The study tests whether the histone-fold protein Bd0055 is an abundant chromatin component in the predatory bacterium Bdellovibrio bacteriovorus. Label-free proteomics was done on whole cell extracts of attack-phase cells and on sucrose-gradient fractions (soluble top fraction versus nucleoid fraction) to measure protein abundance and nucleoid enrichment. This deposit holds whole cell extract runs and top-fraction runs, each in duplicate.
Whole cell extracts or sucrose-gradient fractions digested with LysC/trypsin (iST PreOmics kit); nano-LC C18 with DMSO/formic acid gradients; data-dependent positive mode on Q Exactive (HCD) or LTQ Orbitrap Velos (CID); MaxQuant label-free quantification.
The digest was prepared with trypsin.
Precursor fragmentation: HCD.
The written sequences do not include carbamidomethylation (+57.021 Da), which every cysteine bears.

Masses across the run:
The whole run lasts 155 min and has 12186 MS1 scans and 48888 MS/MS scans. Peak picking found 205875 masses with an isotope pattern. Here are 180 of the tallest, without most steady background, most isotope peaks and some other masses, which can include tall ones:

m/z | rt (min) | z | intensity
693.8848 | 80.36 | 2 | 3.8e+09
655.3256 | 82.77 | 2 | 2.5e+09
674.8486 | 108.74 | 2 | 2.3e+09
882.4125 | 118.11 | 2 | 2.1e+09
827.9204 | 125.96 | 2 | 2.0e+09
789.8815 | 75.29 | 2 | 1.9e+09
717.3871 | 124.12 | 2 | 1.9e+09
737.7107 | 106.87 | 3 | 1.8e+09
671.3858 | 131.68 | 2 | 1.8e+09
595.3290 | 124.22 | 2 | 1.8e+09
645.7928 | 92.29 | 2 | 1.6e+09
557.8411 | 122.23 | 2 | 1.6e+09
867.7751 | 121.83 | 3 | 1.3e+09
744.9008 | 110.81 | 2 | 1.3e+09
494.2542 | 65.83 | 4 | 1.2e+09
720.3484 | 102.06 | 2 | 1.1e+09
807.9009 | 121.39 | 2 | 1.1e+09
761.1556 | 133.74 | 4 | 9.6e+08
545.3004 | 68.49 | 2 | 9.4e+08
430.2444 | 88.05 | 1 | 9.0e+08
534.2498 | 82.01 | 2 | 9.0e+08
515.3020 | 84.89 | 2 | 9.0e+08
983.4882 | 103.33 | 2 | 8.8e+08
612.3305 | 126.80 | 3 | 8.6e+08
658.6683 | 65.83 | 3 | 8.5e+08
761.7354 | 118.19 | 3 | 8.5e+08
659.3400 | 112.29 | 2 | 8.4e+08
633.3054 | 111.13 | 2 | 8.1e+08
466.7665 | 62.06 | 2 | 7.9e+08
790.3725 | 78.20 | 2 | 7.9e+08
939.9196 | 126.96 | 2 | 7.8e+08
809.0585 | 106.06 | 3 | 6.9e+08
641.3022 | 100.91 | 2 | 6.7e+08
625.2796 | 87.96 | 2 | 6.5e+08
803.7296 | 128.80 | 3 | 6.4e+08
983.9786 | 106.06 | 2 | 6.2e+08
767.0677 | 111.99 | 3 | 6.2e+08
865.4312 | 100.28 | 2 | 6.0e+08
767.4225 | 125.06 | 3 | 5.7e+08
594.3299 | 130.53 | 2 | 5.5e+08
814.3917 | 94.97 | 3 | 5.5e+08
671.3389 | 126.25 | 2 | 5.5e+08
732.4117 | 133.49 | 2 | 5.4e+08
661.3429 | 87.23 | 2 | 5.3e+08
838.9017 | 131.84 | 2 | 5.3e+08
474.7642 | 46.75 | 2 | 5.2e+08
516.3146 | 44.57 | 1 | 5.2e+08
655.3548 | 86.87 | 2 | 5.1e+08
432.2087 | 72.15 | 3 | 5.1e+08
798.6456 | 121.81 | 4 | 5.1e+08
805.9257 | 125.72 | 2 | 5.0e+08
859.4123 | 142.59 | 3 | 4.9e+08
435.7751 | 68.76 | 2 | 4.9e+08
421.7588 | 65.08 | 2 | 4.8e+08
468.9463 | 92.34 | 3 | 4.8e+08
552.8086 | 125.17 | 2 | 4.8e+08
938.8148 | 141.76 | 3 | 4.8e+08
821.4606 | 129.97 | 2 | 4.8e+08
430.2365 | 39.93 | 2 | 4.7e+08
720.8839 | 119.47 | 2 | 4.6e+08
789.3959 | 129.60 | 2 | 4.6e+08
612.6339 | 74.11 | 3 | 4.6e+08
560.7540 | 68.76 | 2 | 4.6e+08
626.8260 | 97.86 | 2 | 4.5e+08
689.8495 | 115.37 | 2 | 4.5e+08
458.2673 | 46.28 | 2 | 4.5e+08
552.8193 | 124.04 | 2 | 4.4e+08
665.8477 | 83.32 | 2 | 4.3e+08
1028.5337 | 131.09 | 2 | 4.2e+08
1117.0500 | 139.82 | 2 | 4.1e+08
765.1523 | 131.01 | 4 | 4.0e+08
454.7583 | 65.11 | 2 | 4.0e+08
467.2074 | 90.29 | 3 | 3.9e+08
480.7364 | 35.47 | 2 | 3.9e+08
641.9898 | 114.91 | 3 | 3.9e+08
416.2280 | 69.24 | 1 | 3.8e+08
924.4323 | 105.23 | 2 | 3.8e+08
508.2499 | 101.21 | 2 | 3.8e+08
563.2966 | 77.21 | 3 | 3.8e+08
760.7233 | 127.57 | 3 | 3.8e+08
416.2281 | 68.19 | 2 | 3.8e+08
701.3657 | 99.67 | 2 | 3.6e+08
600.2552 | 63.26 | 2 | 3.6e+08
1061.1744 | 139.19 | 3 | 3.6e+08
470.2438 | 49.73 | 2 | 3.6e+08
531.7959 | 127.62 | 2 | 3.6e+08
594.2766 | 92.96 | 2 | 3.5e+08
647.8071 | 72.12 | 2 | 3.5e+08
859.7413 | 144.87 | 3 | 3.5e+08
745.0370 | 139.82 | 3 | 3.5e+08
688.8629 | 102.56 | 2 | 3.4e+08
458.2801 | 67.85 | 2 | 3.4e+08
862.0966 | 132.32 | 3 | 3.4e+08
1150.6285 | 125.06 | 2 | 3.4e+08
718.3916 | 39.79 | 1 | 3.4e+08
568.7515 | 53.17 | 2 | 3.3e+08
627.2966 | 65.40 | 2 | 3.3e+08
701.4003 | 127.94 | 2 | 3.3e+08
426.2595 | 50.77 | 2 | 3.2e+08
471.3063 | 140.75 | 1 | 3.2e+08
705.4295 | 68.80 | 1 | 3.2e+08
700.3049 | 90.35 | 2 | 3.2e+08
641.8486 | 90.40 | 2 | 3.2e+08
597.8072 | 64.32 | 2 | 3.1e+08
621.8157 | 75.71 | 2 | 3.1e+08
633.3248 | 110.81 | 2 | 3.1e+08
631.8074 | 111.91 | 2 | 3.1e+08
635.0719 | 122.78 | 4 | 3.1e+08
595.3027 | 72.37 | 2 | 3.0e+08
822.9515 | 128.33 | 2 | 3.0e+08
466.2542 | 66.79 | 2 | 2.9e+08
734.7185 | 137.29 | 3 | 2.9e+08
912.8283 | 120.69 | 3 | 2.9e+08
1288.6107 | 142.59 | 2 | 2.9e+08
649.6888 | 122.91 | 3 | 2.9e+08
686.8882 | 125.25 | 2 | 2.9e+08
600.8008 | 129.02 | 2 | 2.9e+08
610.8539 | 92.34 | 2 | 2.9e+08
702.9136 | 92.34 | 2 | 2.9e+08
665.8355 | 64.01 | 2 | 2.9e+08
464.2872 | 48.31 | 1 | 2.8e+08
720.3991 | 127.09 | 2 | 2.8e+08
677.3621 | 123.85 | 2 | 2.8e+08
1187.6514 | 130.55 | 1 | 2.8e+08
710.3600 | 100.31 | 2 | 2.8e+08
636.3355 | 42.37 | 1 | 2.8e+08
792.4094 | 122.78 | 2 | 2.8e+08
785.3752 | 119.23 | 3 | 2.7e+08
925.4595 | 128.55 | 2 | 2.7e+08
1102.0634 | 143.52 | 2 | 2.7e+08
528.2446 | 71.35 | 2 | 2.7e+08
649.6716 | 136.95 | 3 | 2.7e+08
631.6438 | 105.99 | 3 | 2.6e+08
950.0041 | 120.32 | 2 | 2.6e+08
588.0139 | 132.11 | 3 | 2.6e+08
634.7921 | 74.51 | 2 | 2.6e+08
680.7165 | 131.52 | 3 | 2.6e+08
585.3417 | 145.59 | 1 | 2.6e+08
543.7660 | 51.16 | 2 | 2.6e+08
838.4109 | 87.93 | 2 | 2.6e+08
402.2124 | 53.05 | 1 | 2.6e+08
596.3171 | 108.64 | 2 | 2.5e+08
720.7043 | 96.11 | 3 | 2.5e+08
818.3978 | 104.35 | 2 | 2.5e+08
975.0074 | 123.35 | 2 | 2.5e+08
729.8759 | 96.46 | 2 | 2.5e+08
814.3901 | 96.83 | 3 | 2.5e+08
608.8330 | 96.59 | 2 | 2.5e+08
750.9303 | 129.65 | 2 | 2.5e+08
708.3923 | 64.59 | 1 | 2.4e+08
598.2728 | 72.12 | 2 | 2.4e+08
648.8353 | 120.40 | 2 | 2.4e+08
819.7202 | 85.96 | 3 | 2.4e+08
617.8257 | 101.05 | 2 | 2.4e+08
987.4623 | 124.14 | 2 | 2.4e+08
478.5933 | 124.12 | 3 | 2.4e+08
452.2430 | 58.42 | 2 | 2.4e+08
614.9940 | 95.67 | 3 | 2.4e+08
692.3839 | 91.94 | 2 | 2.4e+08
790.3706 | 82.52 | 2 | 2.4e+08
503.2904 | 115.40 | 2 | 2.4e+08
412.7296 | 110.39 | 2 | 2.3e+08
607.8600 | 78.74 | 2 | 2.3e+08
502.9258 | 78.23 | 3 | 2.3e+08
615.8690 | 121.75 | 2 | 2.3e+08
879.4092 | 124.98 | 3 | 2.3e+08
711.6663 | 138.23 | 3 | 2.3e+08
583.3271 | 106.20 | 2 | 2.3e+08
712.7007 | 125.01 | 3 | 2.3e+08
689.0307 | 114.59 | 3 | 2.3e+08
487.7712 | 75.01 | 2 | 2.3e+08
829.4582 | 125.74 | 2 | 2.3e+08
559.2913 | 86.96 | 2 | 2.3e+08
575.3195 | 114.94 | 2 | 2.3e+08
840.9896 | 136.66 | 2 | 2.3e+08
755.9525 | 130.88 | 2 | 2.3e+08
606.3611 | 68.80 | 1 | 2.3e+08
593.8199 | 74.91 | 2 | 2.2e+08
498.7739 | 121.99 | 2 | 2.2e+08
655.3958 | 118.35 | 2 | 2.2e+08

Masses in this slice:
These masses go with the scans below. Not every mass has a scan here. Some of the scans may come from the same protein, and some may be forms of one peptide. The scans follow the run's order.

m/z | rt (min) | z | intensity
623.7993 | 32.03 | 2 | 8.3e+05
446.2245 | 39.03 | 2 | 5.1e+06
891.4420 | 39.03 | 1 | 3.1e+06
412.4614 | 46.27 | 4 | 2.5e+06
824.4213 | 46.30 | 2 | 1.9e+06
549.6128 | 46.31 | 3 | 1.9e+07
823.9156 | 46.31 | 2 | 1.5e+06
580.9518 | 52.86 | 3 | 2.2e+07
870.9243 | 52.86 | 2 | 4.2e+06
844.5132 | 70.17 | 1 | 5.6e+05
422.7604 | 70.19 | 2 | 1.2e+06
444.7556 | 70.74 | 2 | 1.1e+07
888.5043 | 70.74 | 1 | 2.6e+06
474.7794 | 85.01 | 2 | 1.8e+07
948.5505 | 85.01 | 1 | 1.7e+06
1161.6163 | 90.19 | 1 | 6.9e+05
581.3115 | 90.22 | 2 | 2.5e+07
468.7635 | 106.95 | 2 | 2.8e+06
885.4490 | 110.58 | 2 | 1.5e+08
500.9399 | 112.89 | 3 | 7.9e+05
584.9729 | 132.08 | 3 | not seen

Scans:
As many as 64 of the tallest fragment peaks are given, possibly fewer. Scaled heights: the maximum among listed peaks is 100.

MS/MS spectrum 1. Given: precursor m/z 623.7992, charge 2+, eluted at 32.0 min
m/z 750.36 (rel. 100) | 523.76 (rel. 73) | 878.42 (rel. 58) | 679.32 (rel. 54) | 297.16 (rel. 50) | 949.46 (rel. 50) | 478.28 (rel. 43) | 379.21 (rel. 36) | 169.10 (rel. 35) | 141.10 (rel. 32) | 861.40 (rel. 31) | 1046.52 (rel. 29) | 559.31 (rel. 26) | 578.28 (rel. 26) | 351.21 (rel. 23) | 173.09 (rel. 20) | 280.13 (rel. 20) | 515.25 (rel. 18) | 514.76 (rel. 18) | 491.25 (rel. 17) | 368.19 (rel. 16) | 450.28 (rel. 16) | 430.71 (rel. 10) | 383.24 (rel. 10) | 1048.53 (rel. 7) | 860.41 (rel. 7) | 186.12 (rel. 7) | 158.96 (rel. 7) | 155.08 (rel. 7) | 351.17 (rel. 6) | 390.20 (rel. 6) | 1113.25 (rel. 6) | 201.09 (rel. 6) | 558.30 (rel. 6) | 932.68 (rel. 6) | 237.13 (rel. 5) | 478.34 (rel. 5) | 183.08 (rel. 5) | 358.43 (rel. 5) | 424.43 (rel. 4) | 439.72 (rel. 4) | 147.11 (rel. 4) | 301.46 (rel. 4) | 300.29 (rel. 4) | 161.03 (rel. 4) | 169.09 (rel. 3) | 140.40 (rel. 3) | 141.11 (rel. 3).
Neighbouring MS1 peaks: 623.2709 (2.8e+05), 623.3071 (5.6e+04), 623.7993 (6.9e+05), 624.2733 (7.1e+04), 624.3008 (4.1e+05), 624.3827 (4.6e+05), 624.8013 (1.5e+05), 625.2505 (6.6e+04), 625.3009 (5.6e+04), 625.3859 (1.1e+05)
Possible identities:
1) EAPAQATSTGGEK | 99%
Protein: carbonic anhydrase (Bd1735, Q6MMA1)
Fragment ions: y8 at 750.36 | y11^2 at 523.76 | y9 at 878.42 | y7 at 679.32 | internal PAQ at 297.16 | y10 at 949.46 | internal AP at 169.10 | internal AP-CO at 141.10 | y9-NH3 at 861.40 | y11 at 1046.52 | y6 at 578.28 | a2 at 173.09 | b3-H2O at 280.13 | y11-NH3^2 at 515.25 | y11-H2O^2 at 514.76 | y5 at 491.25 | internal APAQ at 368.19 | y9-H2O^2 at 430.71 | y9-H2O at 860.41 | b4-H2O at 351.17 | y4 at 390.20 | b2 at 201.09 | b2-H2O at 183.08 | y9^2 at 439.72 | y1 at 147.11

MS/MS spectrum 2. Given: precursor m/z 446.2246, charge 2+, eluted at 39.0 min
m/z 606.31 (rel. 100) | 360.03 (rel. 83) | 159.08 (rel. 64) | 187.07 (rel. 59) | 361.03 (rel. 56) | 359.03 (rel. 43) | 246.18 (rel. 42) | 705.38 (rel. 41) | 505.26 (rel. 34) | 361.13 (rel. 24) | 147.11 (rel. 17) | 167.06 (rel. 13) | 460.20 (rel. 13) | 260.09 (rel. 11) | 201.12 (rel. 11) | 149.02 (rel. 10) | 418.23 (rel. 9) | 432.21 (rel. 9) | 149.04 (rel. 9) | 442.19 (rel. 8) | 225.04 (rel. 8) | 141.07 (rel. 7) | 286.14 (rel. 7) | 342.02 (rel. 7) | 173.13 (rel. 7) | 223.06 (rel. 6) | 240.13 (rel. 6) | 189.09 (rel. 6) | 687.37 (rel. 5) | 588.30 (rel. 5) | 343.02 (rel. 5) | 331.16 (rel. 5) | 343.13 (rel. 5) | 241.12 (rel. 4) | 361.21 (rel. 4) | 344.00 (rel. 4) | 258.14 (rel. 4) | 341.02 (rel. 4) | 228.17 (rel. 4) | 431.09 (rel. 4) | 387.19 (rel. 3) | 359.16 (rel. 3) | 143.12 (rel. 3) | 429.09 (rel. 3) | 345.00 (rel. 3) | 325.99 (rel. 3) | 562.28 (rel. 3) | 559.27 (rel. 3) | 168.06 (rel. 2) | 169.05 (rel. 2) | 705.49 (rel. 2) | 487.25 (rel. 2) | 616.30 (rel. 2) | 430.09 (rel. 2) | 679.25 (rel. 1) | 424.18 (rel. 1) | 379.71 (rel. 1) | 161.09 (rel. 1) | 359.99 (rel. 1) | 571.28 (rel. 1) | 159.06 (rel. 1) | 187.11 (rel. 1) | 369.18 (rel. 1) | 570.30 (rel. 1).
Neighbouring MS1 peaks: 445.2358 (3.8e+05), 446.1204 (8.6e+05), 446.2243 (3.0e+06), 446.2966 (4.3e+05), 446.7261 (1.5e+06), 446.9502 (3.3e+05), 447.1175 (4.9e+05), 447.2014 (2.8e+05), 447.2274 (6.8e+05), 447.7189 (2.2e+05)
Possible identities:
1) DAVTSGDVK | 99%
Protein: carbonic anhydrase (Bd1735, Q6MMA1)
Fragment ions: y6 at 606.31 | a2 at 159.08 | b2 at 187.07 | y2 at 246.18 | y7 at 705.38 | y5 at 505.26 | internal TSGD at 361.13 | y1 at 147.11 | internal SGD at 260.09 | internal VT at 201.12 | y4 at 418.23 | b3 at 286.14 | internal VT-CO at 173.13 | internal TS at 189.09 | y7-H2O at 687.37 | y6-H2O at 588.30 | y3 at 361.21 | a3 at 258.14 | y2-H2O at 228.17 | b4 at 387.19 | internal SGDV at 359.16 | y5-H2O at 487.25 | y8-H2O^2 at 379.71 | internal TS-CO at 161.09 | b4-H2O at 369.18

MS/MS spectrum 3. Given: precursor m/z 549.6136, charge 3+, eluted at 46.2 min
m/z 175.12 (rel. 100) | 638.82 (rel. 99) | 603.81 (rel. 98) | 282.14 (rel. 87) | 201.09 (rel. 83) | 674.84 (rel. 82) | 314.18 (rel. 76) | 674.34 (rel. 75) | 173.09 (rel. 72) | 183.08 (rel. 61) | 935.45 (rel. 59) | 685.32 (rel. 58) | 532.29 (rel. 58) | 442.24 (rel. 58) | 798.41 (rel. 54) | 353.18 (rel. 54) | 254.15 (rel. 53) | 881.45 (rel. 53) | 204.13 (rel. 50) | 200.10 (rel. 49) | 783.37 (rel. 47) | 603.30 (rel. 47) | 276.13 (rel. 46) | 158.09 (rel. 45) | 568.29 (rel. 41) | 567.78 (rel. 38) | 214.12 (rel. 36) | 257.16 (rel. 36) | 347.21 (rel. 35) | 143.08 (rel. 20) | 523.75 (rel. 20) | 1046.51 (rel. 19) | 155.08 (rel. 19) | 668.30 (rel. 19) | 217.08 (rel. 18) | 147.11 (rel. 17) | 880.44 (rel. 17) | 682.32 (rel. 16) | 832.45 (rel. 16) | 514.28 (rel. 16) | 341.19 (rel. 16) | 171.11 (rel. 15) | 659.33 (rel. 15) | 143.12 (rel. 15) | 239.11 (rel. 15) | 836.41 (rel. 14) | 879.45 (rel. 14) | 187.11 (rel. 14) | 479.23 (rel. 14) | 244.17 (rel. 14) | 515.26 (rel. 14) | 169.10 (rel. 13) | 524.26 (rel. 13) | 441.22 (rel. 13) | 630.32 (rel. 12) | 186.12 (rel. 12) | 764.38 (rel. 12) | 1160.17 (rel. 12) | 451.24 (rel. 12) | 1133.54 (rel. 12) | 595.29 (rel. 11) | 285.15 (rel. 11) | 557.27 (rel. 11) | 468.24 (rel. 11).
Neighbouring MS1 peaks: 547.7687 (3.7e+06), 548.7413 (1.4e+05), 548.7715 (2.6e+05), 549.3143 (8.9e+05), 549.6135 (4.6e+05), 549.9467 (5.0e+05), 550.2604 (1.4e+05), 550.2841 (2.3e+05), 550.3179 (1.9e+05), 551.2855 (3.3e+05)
Possible identities:
1) EAVAAAAQHIQDTHGK | 99%
Protein: carbonic anhydrase (Bd1735, Q6MMA1)
Fragment ions: y12^2 at 638.82 | b3-H2O at 282.14 | b2 at 201.09 | y13^2 isotope at 674.84 | y13^2 at 674.34 | a2 at 173.09 | b2-H2O at 183.08 | y6 at 685.32 | y4 at 442.24 | y7 at 798.41 | b4-H2O at 353.18 | y2 at 204.13 | internal AQ at 200.10 | y10^2 isotope at 568.29 | y10^2 at 567.78 | internal AAA at 214.12 | internal AA at 143.08 | y9-NH3^2 at 523.75 | y9-NH3 at 1046.51 | y6-NH3 at 668.30 | internal DT at 217.08 | y1 at 147.11 | y3 at 341.19 | internal AV at 171.11 | internal AV-CO at 143.12 | internal TH at 239.11 | y2-NH3 at 187.11 | y2-H2O at 186.12 | internal AAAA at 285.15 | y5 at 557.27 | y8^2 at 468.24

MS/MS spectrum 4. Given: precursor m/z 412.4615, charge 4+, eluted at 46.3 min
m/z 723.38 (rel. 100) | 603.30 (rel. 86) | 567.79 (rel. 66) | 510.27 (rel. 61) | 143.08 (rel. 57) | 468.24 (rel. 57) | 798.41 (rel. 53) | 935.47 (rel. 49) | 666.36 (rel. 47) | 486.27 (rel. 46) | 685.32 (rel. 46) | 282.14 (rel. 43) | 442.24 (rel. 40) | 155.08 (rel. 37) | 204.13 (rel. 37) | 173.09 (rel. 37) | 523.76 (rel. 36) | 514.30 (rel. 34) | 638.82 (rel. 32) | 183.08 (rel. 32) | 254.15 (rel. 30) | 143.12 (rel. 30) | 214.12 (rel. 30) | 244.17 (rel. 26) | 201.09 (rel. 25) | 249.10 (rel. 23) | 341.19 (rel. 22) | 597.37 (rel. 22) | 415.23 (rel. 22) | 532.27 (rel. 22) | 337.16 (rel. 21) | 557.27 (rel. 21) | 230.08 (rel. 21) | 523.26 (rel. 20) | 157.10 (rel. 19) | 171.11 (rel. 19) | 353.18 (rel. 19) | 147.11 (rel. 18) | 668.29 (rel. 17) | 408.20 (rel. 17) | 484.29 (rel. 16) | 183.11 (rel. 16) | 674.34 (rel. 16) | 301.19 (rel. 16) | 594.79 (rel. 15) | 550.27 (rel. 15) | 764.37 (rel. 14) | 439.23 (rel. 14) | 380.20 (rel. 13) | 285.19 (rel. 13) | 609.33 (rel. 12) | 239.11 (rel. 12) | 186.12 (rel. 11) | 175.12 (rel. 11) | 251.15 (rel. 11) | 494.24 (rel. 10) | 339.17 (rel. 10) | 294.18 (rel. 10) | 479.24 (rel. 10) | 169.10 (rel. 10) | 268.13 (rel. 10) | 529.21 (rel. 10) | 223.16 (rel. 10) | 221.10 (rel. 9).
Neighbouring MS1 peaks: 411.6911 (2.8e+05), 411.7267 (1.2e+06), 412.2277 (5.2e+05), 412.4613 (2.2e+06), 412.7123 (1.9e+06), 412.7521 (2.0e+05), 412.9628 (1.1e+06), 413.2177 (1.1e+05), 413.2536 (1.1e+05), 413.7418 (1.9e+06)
Same neutral mass as scan 3, in a different charge state and at about the same time. Recurring here: that scan's y4, y5, y6, y7, y8^2, y10^2, y12^2 and y13^2.
Possible identities:
1) EAVAAAAQHIQDTHGK | 99%
Protein: carbonic anhydrase (Bd1735, Q6MMA1)
Fragment ions: b12^2 at 603.30 | y10^2 at 567.79 | internal AA at 143.08 | y8^2 at 468.24 | y7 at 798.41 | y8 at 935.47 | y6 at 685.32 | b3-H2O at 282.14 | y4 at 442.24 | y2 at 204.13 | a2 at 173.09 | y9-NH3^2 at 523.76 | y12^2 at 638.82 | b2-H2O at 183.08 | internal AV-CO at 143.12 | b2 at 201.09 | y3 at 341.19 | y9^2 at 532.27 | internal AQH at 337.16 | y5 at 557.27 | y9-H2O^2 at 523.26 | internal AV at 171.11 | b4-H2O at 353.18 | y1 at 147.11 | internal AAQH at 408.20 | y13^2 at 674.34 | internal TH at 239.11 | y2-H2O at 186.12 | internal HI at 251.15 | internal HIQD at 494.24 | internal HI-CO at 223.16 | internal TH-H2O at 221.10
Probably co-isolated: VGGVATYR/2 at m/z 411.73, with b2 at 157.10 | y1 at 175.12 | b3 at 214.12 | y3 at 439.23 | y4 at 510.27 | y5 at 609.33 | y6 at 666.36 | y7 at 723.38

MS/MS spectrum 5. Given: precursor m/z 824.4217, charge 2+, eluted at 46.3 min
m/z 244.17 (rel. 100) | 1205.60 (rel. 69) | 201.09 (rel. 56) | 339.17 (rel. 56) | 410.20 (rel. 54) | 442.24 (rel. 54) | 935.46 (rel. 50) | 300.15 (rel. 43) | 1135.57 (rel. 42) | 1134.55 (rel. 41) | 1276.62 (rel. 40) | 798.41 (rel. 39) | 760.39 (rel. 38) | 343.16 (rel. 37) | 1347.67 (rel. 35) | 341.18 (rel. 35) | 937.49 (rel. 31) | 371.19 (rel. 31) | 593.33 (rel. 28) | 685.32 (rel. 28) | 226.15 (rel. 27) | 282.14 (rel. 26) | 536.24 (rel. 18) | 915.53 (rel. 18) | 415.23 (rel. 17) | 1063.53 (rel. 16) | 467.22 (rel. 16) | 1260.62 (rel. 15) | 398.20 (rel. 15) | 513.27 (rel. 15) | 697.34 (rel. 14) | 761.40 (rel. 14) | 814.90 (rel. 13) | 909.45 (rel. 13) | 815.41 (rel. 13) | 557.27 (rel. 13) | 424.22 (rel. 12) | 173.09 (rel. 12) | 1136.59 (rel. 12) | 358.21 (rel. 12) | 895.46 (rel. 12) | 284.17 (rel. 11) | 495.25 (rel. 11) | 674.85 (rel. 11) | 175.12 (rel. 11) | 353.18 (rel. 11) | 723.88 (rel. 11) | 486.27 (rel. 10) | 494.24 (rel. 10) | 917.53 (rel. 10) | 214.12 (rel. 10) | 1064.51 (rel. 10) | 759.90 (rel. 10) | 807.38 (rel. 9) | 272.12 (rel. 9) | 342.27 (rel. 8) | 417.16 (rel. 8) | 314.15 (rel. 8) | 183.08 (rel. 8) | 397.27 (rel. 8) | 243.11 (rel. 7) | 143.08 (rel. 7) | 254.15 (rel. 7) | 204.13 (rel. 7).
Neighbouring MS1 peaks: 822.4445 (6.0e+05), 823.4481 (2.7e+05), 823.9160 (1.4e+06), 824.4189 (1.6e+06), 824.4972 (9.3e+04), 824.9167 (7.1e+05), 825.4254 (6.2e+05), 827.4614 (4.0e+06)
Possible identities:
1) EAVAAAAQHIQDTHGK as its M+1 isotope | 99%
Protein: carbonic anhydrase (Bd1735, Q6MMA1)
Fragment ions: b12 at 1205.60 | b2 at 201.09 | b5 at 442.24 | y8 at 935.46 | b3 at 300.15 | y10 at 1134.55 | y12 at 1276.62 | y7 at 798.41 | y13 at 1347.67 | b4 at 371.19 | y6 at 685.32 | b3-H2O at 282.14 | y9 at 1063.53 | b6 at 513.27 | parent-H2O^2 at 814.90 | parent-NH3^2 at 815.41 | y5 at 557.27 | b5-H2O at 424.22 | a2 at 173.09 | b4-H2O at 353.18 | y14^2 at 723.88 | internal HIQD at 494.24 | internal AAA at 214.12 | b2-H2O at 183.08 | internal AA at 143.08 | y2 at 204.13

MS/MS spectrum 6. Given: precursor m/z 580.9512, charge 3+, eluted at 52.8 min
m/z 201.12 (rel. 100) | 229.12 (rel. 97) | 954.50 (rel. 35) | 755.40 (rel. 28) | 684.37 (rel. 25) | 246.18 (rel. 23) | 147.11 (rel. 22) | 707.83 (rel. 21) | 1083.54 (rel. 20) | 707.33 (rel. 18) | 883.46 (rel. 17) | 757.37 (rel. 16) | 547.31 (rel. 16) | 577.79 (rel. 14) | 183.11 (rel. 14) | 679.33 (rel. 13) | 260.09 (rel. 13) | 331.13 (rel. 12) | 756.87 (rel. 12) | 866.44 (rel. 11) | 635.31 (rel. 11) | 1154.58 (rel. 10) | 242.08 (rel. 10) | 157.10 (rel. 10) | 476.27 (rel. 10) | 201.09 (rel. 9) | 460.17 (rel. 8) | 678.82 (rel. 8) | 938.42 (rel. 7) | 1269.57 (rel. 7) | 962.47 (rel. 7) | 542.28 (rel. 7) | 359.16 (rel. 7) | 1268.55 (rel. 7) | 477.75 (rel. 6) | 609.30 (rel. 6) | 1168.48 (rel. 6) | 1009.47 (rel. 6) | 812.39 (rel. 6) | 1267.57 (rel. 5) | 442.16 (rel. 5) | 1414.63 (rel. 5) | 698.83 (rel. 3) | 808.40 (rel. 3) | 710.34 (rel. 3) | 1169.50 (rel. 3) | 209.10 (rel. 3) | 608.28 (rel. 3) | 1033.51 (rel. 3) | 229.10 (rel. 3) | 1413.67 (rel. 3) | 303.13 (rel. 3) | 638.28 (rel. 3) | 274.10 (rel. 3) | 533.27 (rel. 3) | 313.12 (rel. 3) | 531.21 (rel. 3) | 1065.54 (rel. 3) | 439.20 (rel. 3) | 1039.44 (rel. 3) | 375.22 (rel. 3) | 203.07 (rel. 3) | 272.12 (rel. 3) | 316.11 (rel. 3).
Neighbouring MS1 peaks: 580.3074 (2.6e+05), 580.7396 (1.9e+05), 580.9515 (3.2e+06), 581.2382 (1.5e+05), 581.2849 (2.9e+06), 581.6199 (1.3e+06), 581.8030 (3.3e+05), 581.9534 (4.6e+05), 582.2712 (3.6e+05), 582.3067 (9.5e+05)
Possible identities:
1) VEVGSDAEAQAHATEVK | 99%
Protein: carbonic anhydrase (Bd1735, Q6MMA1)
Fragment ions: a2 at 201.12 | b2 at 229.12 | y9 at 954.50 | y7 at 755.40 | y6 at 684.37 | y2 at 246.18 | y1 at 147.11 | y14^2 isotope at 707.83 | y10 at 1083.54 | y14^2 at 707.33 | y8 at 883.46 | y15^2 isotope at 757.37 | y5 at 547.31 | y11^2 at 577.79 | y13^2 isotope at 679.33 | internal GSD at 260.09 | internal GSDA at 331.13 | y15^2 at 756.87 | y8-NH3 at 866.44 | y12^2 at 635.31 | y11 at 1154.58 | internal GSD-H2O at 242.08 | internal VG at 157.10 | y4 at 476.27 | internal AE at 201.09 | y13^2 at 678.82 | y10^2 at 542.28 | internal VGSD at 359.16 | y9^2 at 477.75 | internal AH at 209.10 | y14 at 1413.67 | internal SDA at 274.10 | y10-H2O^2 at 533.27 | y10-H2O at 1065.54 | y3 at 375.22 | internal SD at 203.07 | internal AEA at 272.12 | internal DAE at 316.11

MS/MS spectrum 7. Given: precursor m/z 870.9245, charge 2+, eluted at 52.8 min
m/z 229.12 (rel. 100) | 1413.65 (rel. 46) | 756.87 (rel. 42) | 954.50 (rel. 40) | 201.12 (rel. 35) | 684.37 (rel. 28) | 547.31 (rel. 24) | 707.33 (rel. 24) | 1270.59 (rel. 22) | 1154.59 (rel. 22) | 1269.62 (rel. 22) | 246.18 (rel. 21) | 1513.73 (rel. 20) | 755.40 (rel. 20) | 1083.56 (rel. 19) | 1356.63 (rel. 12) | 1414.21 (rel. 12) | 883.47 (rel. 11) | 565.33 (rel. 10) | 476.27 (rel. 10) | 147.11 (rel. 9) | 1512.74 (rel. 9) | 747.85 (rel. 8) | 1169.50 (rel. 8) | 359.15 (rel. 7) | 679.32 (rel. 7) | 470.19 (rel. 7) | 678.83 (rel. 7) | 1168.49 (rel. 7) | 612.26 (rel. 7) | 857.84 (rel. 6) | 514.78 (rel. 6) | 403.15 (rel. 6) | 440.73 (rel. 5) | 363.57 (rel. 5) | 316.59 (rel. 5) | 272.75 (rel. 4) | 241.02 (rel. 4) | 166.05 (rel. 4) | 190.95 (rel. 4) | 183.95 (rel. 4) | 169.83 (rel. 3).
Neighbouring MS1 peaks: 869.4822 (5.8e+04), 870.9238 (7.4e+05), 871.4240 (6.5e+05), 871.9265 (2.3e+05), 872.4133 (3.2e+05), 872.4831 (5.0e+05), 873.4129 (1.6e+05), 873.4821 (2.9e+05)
The same neutral mass as scan 6, in a different charge state and at about the same time. Recurring here: scan 6's y8, y9, y10, y11, y13^2, y14, y14^2 and y15^2.
Possible identities:
1) VEVGSDAEAQAHATEVK | 99%
Protein: carbonic anhydrase (Bd1735, Q6MMA1)
Fragment ions: b2 at 229.12 | y14 at 1413.65 | y15^2 at 756.87 | y9 at 954.50 | a2 at 201.12 | y6 at 684.37 | y5 at 547.31 | y14^2 at 707.33 | y11 at 1154.59 | y12 at 1269.62 | y2 at 246.18 | y7 at 755.40 | y10 at 1083.56 | y13 at 1356.63 | y8 at 883.47 | y4 at 476.27 | y1 at 147.11 | y15 at 1512.74 | y15-H2O^2 at 747.85 | internal VGSD at 359.15 | y13^2 at 678.83

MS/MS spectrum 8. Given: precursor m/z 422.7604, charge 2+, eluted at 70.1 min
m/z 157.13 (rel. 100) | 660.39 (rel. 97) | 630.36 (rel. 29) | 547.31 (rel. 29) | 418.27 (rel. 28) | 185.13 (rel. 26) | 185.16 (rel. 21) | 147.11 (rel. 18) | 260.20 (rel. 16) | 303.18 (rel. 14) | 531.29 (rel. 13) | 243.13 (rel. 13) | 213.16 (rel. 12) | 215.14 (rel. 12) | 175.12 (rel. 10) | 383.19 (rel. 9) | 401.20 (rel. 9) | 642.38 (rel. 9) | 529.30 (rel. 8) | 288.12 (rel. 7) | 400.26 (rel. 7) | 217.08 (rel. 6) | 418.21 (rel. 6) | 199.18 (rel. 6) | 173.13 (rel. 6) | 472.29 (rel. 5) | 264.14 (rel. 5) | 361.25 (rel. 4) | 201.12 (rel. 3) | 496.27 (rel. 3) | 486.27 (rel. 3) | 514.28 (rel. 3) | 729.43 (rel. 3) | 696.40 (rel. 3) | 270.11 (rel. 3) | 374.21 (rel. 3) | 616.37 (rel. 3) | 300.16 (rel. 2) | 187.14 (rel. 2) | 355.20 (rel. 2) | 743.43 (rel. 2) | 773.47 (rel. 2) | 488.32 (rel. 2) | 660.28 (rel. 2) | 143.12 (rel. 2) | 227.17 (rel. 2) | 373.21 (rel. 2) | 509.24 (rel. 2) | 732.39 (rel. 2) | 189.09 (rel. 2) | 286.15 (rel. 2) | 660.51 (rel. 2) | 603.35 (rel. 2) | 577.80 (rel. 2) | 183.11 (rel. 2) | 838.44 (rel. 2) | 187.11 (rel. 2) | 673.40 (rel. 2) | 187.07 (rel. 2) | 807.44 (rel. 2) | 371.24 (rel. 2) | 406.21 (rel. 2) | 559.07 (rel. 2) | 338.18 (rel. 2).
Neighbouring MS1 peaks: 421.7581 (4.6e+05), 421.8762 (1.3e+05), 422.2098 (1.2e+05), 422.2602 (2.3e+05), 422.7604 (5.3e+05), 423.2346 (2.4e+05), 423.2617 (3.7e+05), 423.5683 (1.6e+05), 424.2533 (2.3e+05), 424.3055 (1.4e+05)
Possible identities:
1) AILEGTLK | 99%
Protein: Mannose-1-phosphate guanyltransferase (Bd0153, Q6MRD5)
Fragment ions: a2 at 157.13 | y6 at 660.39 | y5 at 547.31 | y4 at 418.27 | b2 at 185.13 | y1 at 147.11 | y2 at 260.20 | internal LE at 243.13 | internal TL at 215.14 | internal LEGT at 401.20 | y6-H2O at 642.38 | y5-H2O at 529.30 | internal EGT at 288.12 | y4-H2O at 400.26 | internal IL-CO at 199.18 | y3 at 361.25 | y4-NH3^2 at 201.12 | internal EGT-H2O at 270.11 | internal LEG at 300.16 | internal TL-CO at 187.14 | y7 at 773.47 | internal IL at 227.17 | internal EG at 187.07

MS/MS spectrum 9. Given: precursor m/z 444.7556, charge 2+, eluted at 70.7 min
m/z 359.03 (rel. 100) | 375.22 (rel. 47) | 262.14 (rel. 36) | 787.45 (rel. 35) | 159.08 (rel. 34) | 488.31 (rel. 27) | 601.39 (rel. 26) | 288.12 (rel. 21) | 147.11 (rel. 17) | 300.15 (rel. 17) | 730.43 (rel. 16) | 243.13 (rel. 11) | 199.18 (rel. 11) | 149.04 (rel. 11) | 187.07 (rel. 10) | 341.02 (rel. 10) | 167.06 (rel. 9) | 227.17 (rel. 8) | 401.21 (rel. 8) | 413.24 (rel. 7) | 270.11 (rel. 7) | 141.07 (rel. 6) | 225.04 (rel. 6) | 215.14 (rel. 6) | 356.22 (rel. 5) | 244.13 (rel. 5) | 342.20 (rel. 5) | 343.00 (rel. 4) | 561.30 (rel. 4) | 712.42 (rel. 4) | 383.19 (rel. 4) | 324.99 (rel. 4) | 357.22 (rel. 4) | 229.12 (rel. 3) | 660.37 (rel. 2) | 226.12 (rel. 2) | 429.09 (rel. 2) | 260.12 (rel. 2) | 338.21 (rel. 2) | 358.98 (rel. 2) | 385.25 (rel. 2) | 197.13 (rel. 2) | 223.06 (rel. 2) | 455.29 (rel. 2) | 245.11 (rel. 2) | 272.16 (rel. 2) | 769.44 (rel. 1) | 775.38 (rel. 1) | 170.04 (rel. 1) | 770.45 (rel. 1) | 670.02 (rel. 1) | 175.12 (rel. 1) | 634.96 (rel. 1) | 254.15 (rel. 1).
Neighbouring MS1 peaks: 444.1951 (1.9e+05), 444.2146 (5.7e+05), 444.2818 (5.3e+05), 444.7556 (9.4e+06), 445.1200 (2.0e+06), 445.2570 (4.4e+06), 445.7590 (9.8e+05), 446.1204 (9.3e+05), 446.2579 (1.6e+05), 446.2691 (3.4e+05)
Possible identities:
1) TGELILDK | 99%
Protein: carbonic anhydrase (Bd1735, Q6MMA1)
Fragment ions: y3 at 375.22 | y2 at 262.14 | y7 at 787.45 | b2 at 159.08 | y4 at 488.31 | y5 at 601.39 | b3 at 288.12 | y1 at 147.11 | internal GEL at 300.15 | y6 at 730.43 | internal EL at 243.13 | internal LI-CO at 199.18 | internal GE at 187.07 | internal LI at 227.17 | b4 at 401.21 | internal GELI at 413.24 | b3-H2O at 270.11 | b2-H2O at 141.07 | internal EL-CO at 215.14 | internal ELI at 356.22 | y2-H2O at 244.13 | internal ILD at 342.20 | y6-H2O at 712.42 | b4-H2O at 383.19 | y3-H2O at 357.22 | internal LD at 229.12 | a3 at 260.12 | internal ELI-H2O at 338.21 | internal LILD at 455.29 | y2-NH3 at 245.11 | y7-H2O at 769.44

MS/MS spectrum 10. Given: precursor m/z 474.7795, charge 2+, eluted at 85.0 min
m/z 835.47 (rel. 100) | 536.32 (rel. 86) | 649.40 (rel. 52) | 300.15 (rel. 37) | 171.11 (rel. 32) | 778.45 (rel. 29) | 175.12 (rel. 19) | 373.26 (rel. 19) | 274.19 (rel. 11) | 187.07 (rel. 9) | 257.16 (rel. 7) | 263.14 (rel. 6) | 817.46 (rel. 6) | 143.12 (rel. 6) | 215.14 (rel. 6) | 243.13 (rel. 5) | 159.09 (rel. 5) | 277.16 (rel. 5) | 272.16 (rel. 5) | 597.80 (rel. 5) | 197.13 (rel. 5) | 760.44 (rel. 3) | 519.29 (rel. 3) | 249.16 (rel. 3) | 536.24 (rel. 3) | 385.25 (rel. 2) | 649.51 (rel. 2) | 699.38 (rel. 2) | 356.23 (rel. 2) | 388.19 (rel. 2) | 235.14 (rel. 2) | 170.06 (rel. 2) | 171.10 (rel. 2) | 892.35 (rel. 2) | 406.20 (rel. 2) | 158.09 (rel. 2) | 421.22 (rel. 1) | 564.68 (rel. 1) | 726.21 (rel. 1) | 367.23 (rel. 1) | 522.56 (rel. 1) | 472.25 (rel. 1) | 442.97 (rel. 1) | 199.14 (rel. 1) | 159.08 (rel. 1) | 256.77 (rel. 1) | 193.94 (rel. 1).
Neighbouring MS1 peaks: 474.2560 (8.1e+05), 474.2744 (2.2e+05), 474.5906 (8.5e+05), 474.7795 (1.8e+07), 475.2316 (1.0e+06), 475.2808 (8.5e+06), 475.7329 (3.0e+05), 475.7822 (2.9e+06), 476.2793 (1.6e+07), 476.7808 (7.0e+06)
Possible identities:
1) LGEIYVVR | 99%
Protein: carbonic anhydrase (Bd1735, Q6MMA1)
Fragment ions: y7 at 835.47 | y4 at 536.32 | y5 at 649.40 | b3 at 300.15 | b2 at 171.11 | y6 at 778.45 | y1 at 175.12 | y3 at 373.26 | y2 at 274.19 | internal GE at 187.07 | y2-NH3 at 257.16 | internal YV at 263.14 | y7-H2O at 817.46 | a2 at 143.12 | internal EI-CO at 215.14 | internal EI at 243.13 | internal IY at 277.16 | a3 at 272.16 | y6-H2O at 760.44 | y4-NH3 at 519.29 | internal IY-CO at 249.16 | y3-NH3 at 356.23 | internal EIY-H2O at 388.19 | internal YV-CO at 235.14 | internal EIY at 406.20 | y1-NH3 at 158.09 | internal VV at 199.14 | internal GE-CO at 159.08

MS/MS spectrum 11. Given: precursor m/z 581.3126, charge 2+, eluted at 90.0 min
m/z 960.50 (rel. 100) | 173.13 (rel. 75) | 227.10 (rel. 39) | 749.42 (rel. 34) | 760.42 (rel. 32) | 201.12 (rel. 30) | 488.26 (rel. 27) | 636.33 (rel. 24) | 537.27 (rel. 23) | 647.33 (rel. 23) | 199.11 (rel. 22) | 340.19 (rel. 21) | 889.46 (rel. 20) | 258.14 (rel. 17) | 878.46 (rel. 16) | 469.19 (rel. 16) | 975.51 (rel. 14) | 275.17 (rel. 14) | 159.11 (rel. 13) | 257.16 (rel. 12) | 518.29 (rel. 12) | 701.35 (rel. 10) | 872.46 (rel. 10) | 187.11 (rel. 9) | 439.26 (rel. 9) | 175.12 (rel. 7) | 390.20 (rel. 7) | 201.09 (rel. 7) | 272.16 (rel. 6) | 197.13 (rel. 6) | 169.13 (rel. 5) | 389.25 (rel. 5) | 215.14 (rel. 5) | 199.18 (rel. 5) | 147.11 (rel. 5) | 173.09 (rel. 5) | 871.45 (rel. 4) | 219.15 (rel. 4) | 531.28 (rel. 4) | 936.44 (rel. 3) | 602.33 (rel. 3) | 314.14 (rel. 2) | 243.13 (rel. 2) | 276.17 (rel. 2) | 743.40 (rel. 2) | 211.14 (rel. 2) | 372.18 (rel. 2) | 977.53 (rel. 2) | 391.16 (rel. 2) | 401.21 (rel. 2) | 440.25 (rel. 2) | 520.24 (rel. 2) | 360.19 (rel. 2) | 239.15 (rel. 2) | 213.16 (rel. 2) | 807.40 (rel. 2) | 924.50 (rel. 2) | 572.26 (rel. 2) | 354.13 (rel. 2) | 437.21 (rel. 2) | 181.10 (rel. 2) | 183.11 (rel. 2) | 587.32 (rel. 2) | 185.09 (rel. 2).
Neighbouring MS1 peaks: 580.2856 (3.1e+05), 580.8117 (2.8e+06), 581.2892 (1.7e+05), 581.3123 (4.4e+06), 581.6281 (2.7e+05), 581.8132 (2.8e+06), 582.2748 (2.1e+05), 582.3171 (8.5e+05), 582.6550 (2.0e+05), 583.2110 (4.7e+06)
Possible identities:
1) VSPEIVFDQK | 99%
Protein: carbonic anhydrase (Bd1735, Q6MMA1)
Fragment ions: y6 at 749.42 | y8^2 at 488.26 | y5 at 636.33 | y4 at 537.27 | internal PEI at 340.19 | y2-NH3 at 258.14 | y7 at 878.46 | y8 at 975.51 | y2 at 275.17 | a2 at 159.11 | y2-H2O at 257.16 | internal PEIVFD at 701.35 | b2 at 187.11 | internal PEIV at 439.26 | y3 at 390.20 | y1 at 147.11 | internal SPE at 314.14 | internal FDQ at 391.16 | y4-NH3 at 520.24

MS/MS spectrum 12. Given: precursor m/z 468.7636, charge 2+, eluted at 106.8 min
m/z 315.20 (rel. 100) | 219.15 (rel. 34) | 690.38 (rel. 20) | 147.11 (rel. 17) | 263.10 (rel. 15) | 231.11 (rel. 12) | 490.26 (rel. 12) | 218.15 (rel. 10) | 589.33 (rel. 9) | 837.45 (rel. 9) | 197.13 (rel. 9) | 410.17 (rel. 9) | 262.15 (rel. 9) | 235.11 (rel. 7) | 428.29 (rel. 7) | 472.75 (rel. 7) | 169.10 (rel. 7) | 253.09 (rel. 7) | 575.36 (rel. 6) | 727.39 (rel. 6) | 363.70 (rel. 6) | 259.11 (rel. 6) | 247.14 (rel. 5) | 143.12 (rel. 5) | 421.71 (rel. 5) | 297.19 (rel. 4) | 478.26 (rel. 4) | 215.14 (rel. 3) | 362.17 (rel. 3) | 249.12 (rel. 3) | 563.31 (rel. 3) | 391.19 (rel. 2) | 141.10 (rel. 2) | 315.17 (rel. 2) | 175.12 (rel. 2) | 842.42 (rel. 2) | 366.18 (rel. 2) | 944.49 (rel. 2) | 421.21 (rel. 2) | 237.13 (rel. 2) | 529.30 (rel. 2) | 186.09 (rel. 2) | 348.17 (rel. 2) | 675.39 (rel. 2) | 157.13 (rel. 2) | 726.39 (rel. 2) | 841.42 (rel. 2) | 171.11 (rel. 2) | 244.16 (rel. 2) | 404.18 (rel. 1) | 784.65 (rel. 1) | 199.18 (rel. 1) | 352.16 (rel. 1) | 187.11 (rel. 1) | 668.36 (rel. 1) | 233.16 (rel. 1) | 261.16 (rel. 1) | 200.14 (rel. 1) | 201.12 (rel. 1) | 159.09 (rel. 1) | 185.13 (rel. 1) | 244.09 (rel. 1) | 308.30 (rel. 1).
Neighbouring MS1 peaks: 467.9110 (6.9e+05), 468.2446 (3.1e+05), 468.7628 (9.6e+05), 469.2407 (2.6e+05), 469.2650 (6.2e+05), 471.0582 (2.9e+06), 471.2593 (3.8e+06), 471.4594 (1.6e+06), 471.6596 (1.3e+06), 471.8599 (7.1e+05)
Possible identities:
1) VFDFIPAK | 99%
Protein: Mannose-1-phosphate guanyltransferase (Bd0153, Q6MRD5)
Fragment ions: y3 at 315.20 | a2 at 219.15 | y6 at 690.38 | y1 at 147.11 | internal FD at 263.10 | y2 at 218.15 | y7 at 837.45 | internal FDF at 410.17 | internal FD-CO at 235.11 | y4 at 428.29 | internal PA at 169.10 | y5 at 575.36 | b2 at 247.14 | y3-H2O at 297.19 | b3 at 362.17 | internal PA-CO at 141.10 | internal FI-CO at 233.16 | internal FI at 261.16 | y2-H2O at 200.14 | y2-NH3 at 201.12
Probably co-isolated: EFGLLDHVVESR/3 at m/z 467.58, with y1 at 175.12 | y2 at 262.15 | y3 at 391.19 | y4 at 490.26 | y5 at 589.33 | y6 at 726.39

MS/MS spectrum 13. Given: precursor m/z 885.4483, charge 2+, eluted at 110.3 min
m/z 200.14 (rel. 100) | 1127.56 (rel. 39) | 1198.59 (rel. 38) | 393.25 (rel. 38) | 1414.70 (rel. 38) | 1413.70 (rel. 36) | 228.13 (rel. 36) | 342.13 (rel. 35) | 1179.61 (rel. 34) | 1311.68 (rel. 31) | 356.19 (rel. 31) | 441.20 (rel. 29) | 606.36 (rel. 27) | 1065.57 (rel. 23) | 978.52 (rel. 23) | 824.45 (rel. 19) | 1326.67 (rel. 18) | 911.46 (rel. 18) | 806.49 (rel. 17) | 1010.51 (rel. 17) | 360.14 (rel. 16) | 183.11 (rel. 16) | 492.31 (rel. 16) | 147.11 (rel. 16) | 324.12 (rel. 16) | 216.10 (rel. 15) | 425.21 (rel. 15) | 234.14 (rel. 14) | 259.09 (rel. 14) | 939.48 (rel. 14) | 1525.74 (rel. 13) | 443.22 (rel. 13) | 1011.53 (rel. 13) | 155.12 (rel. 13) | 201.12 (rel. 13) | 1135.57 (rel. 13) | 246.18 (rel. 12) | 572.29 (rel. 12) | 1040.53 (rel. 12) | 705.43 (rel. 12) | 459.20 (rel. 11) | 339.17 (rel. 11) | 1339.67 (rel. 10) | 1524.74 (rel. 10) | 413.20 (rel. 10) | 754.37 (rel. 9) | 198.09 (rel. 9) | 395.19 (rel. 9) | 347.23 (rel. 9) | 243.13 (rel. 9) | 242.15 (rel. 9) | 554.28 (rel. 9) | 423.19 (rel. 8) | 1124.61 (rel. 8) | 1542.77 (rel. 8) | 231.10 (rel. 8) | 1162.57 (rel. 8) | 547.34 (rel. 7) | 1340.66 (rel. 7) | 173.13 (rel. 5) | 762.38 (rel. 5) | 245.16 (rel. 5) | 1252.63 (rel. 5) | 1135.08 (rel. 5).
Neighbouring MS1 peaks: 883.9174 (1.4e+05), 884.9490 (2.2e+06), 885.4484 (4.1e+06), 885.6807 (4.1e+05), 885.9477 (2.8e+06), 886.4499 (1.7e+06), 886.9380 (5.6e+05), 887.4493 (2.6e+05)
Possible identities:
1) EETVLASTDGGYSLISK | 99%
Protein: Mannose-1-phosphate guanyltransferase (Bd0153, Q6MRD5)
Fragment ions: y11 at 1127.56 | y12 at 1198.59 | b3-H2O at 342.13 | y13 at 1311.68 | b4-H2O at 441.20 | y8 at 824.45 | b3 at 360.14 | y1 at 147.11 | y2 at 234.14 | b2 at 259.09 | y9 at 939.48 | b5 at 572.29 | y10 at 1040.53 | b4 at 459.20 | y3 at 347.23 | b5-H2O at 554.28 | a2 at 231.10 | y5 at 547.34
Probably co-isolated: NIQSFNSGDTVNVFVK/2 at m/z 884.95, with b2 at 228.13 | y2 at 246.18 | b3 at 356.19 | y3 at 393.25 | b4 at 443.22 | y4 at 492.31 | y5 at 606.36 | y6 at 705.43 | y9 at 978.52 | y11 at 1179.61 | y12 at 1326.67 | y13 at 1413.70

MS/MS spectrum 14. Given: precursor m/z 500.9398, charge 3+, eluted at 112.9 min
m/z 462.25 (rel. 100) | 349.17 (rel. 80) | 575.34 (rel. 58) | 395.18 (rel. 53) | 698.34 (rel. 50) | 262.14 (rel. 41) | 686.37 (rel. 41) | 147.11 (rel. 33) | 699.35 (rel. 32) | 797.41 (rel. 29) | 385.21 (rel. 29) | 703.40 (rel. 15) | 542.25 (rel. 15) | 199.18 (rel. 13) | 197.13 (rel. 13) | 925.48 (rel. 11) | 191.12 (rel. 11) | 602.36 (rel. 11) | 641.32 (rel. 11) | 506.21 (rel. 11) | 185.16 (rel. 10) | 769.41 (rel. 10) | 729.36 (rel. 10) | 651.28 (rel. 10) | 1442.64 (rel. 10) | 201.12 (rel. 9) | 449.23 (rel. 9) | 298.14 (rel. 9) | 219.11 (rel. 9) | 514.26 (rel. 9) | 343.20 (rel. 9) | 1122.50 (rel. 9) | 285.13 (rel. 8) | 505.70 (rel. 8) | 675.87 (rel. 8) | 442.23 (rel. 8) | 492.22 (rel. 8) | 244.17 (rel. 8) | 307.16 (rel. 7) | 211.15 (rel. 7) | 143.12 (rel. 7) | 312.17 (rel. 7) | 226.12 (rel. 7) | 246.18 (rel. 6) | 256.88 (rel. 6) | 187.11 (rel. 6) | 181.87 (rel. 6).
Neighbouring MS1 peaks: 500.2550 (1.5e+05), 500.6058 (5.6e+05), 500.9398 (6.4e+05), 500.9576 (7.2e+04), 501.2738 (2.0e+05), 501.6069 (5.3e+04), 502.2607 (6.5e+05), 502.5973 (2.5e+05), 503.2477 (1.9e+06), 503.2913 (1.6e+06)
Possible identities:
1) AWHFVGVQILSDK as its M+1 isotope | 99%
Protein: Mannose-1-phosphate guanyltransferase (Bd0153, Q6MRD5)
Fragment ions: y4 at 462.25 | y3 at 349.17 | y5 at 575.34 | b3 at 395.18 | b6 at 698.34 | y2 at 262.14 | y6-NH3 at 686.37 | y1 at 147.11 | b7 at 797.41 | y6 at 703.40 | b4 at 542.25 | b8 at 925.48 | b5 at 641.32 | a7 at 769.41 | internal LS at 201.12 | a4 at 514.26 | y6-H2O^2 at 343.20 | internal HF at 285.13

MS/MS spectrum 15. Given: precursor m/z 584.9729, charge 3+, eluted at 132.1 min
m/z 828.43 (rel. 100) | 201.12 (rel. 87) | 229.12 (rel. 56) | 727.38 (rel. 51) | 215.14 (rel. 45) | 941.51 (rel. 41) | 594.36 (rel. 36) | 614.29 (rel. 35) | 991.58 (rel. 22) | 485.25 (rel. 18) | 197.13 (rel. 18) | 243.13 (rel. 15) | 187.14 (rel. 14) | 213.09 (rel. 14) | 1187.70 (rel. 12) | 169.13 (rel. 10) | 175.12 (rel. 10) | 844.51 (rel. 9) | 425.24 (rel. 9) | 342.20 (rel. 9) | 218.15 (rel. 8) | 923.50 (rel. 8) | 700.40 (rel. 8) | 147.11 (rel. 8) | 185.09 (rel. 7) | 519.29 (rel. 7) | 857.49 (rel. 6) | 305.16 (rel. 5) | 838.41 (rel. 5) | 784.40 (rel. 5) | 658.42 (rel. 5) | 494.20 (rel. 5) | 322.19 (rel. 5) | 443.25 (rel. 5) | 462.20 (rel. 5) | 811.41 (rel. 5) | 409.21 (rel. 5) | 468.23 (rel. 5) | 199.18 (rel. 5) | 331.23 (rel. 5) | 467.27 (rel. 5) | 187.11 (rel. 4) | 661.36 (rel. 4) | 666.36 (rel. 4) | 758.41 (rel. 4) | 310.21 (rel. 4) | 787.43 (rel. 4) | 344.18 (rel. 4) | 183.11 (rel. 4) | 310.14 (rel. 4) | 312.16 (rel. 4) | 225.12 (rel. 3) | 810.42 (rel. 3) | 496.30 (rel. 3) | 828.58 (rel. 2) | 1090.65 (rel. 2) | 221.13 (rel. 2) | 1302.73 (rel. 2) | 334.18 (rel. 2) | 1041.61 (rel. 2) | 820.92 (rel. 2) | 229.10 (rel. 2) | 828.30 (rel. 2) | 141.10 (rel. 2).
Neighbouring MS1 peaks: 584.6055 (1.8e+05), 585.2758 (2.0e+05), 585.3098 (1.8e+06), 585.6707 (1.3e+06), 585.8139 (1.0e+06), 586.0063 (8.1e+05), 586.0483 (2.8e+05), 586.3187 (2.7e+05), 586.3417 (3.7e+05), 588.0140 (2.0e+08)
Possible identities: no peptide assigned

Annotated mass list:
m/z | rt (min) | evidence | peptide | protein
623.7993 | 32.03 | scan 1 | EAPAQATSTGGEK | carbonic anhydrase (Q6MMA1)
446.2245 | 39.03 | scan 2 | DAVTSGDVK | carbonic anhydrase (Q6MMA1)
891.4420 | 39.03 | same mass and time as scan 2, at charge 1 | DAVTSGDVK | carbonic anhydrase (Q6MMA1)
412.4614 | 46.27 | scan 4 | EAVAAAAQHIQDTHGK | carbonic anhydrase (Q6MMA1)
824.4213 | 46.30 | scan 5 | EAVAAAAQHIQDTHGK as its M+1 isotope | carbonic anhydrase (Q6MMA1)
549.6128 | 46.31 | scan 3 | EAVAAAAQHIQDTHGK | carbonic anhydrase (Q6MMA1)
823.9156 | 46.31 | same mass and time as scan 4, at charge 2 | EAVAAAAQHIQDTHGK | carbonic anhydrase (Q6MMA1)
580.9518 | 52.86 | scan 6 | VEVGSDAEAQAHATEVK | carbonic anhydrase (Q6MMA1)
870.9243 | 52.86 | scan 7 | VEVGSDAEAQAHATEVK | carbonic anhydrase (Q6MMA1)
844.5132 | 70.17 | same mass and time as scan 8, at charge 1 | AILEGTLK | Mannose-1-phosphate guanyltransferase (Q6MRD5)
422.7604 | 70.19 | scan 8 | AILEGTLK | Mannose-1-phosphate guanyltransferase (Q6MRD5)
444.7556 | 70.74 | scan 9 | TGELILDK | carbonic anhydrase (Q6MMA1)
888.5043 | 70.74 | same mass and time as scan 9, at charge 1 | TGELILDK | carbonic anhydrase (Q6MMA1)
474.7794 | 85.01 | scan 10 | LGEIYVVR | carbonic anhydrase (Q6MMA1)
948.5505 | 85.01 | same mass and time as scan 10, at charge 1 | LGEIYVVR | carbonic anhydrase (Q6MMA1)
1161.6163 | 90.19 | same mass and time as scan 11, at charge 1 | VSPEIVFDQK | carbonic anhydrase (Q6MMA1)
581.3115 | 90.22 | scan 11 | VSPEIVFDQK | carbonic anhydrase (Q6MMA1)
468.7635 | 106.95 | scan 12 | VFDFIPAK | Mannose-1-phosphate guanyltransferase (Q6MRD5)
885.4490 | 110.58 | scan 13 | EETVLASTDGGYSLISK | Mannose-1-phosphate guanyltransferase (Q6MRD5)
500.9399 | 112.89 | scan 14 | AWHFVGVQILSDK as its M+1 isotope | Mannose-1-phosphate guanyltransferase (Q6MRD5)
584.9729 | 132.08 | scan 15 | not assigned | -

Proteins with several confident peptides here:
- Scans 1, 2, 3, 4, 5, 6, 7, 9, 10 and 11: 7 peptides of carbonic anhydrase (Bd1735, Q6MMA1). These scans cover residues 90-102, 107-139, 199-224 and 272-280 of its 296 residues.
- Scans 8, 12, 13 and 14: 4 peptides of Mannose-1-phosphate guanyltransferase (Bd0153, Q6MRD5). These scans cover residues 173-193, 251-258 and 263-279 of its 329 residues.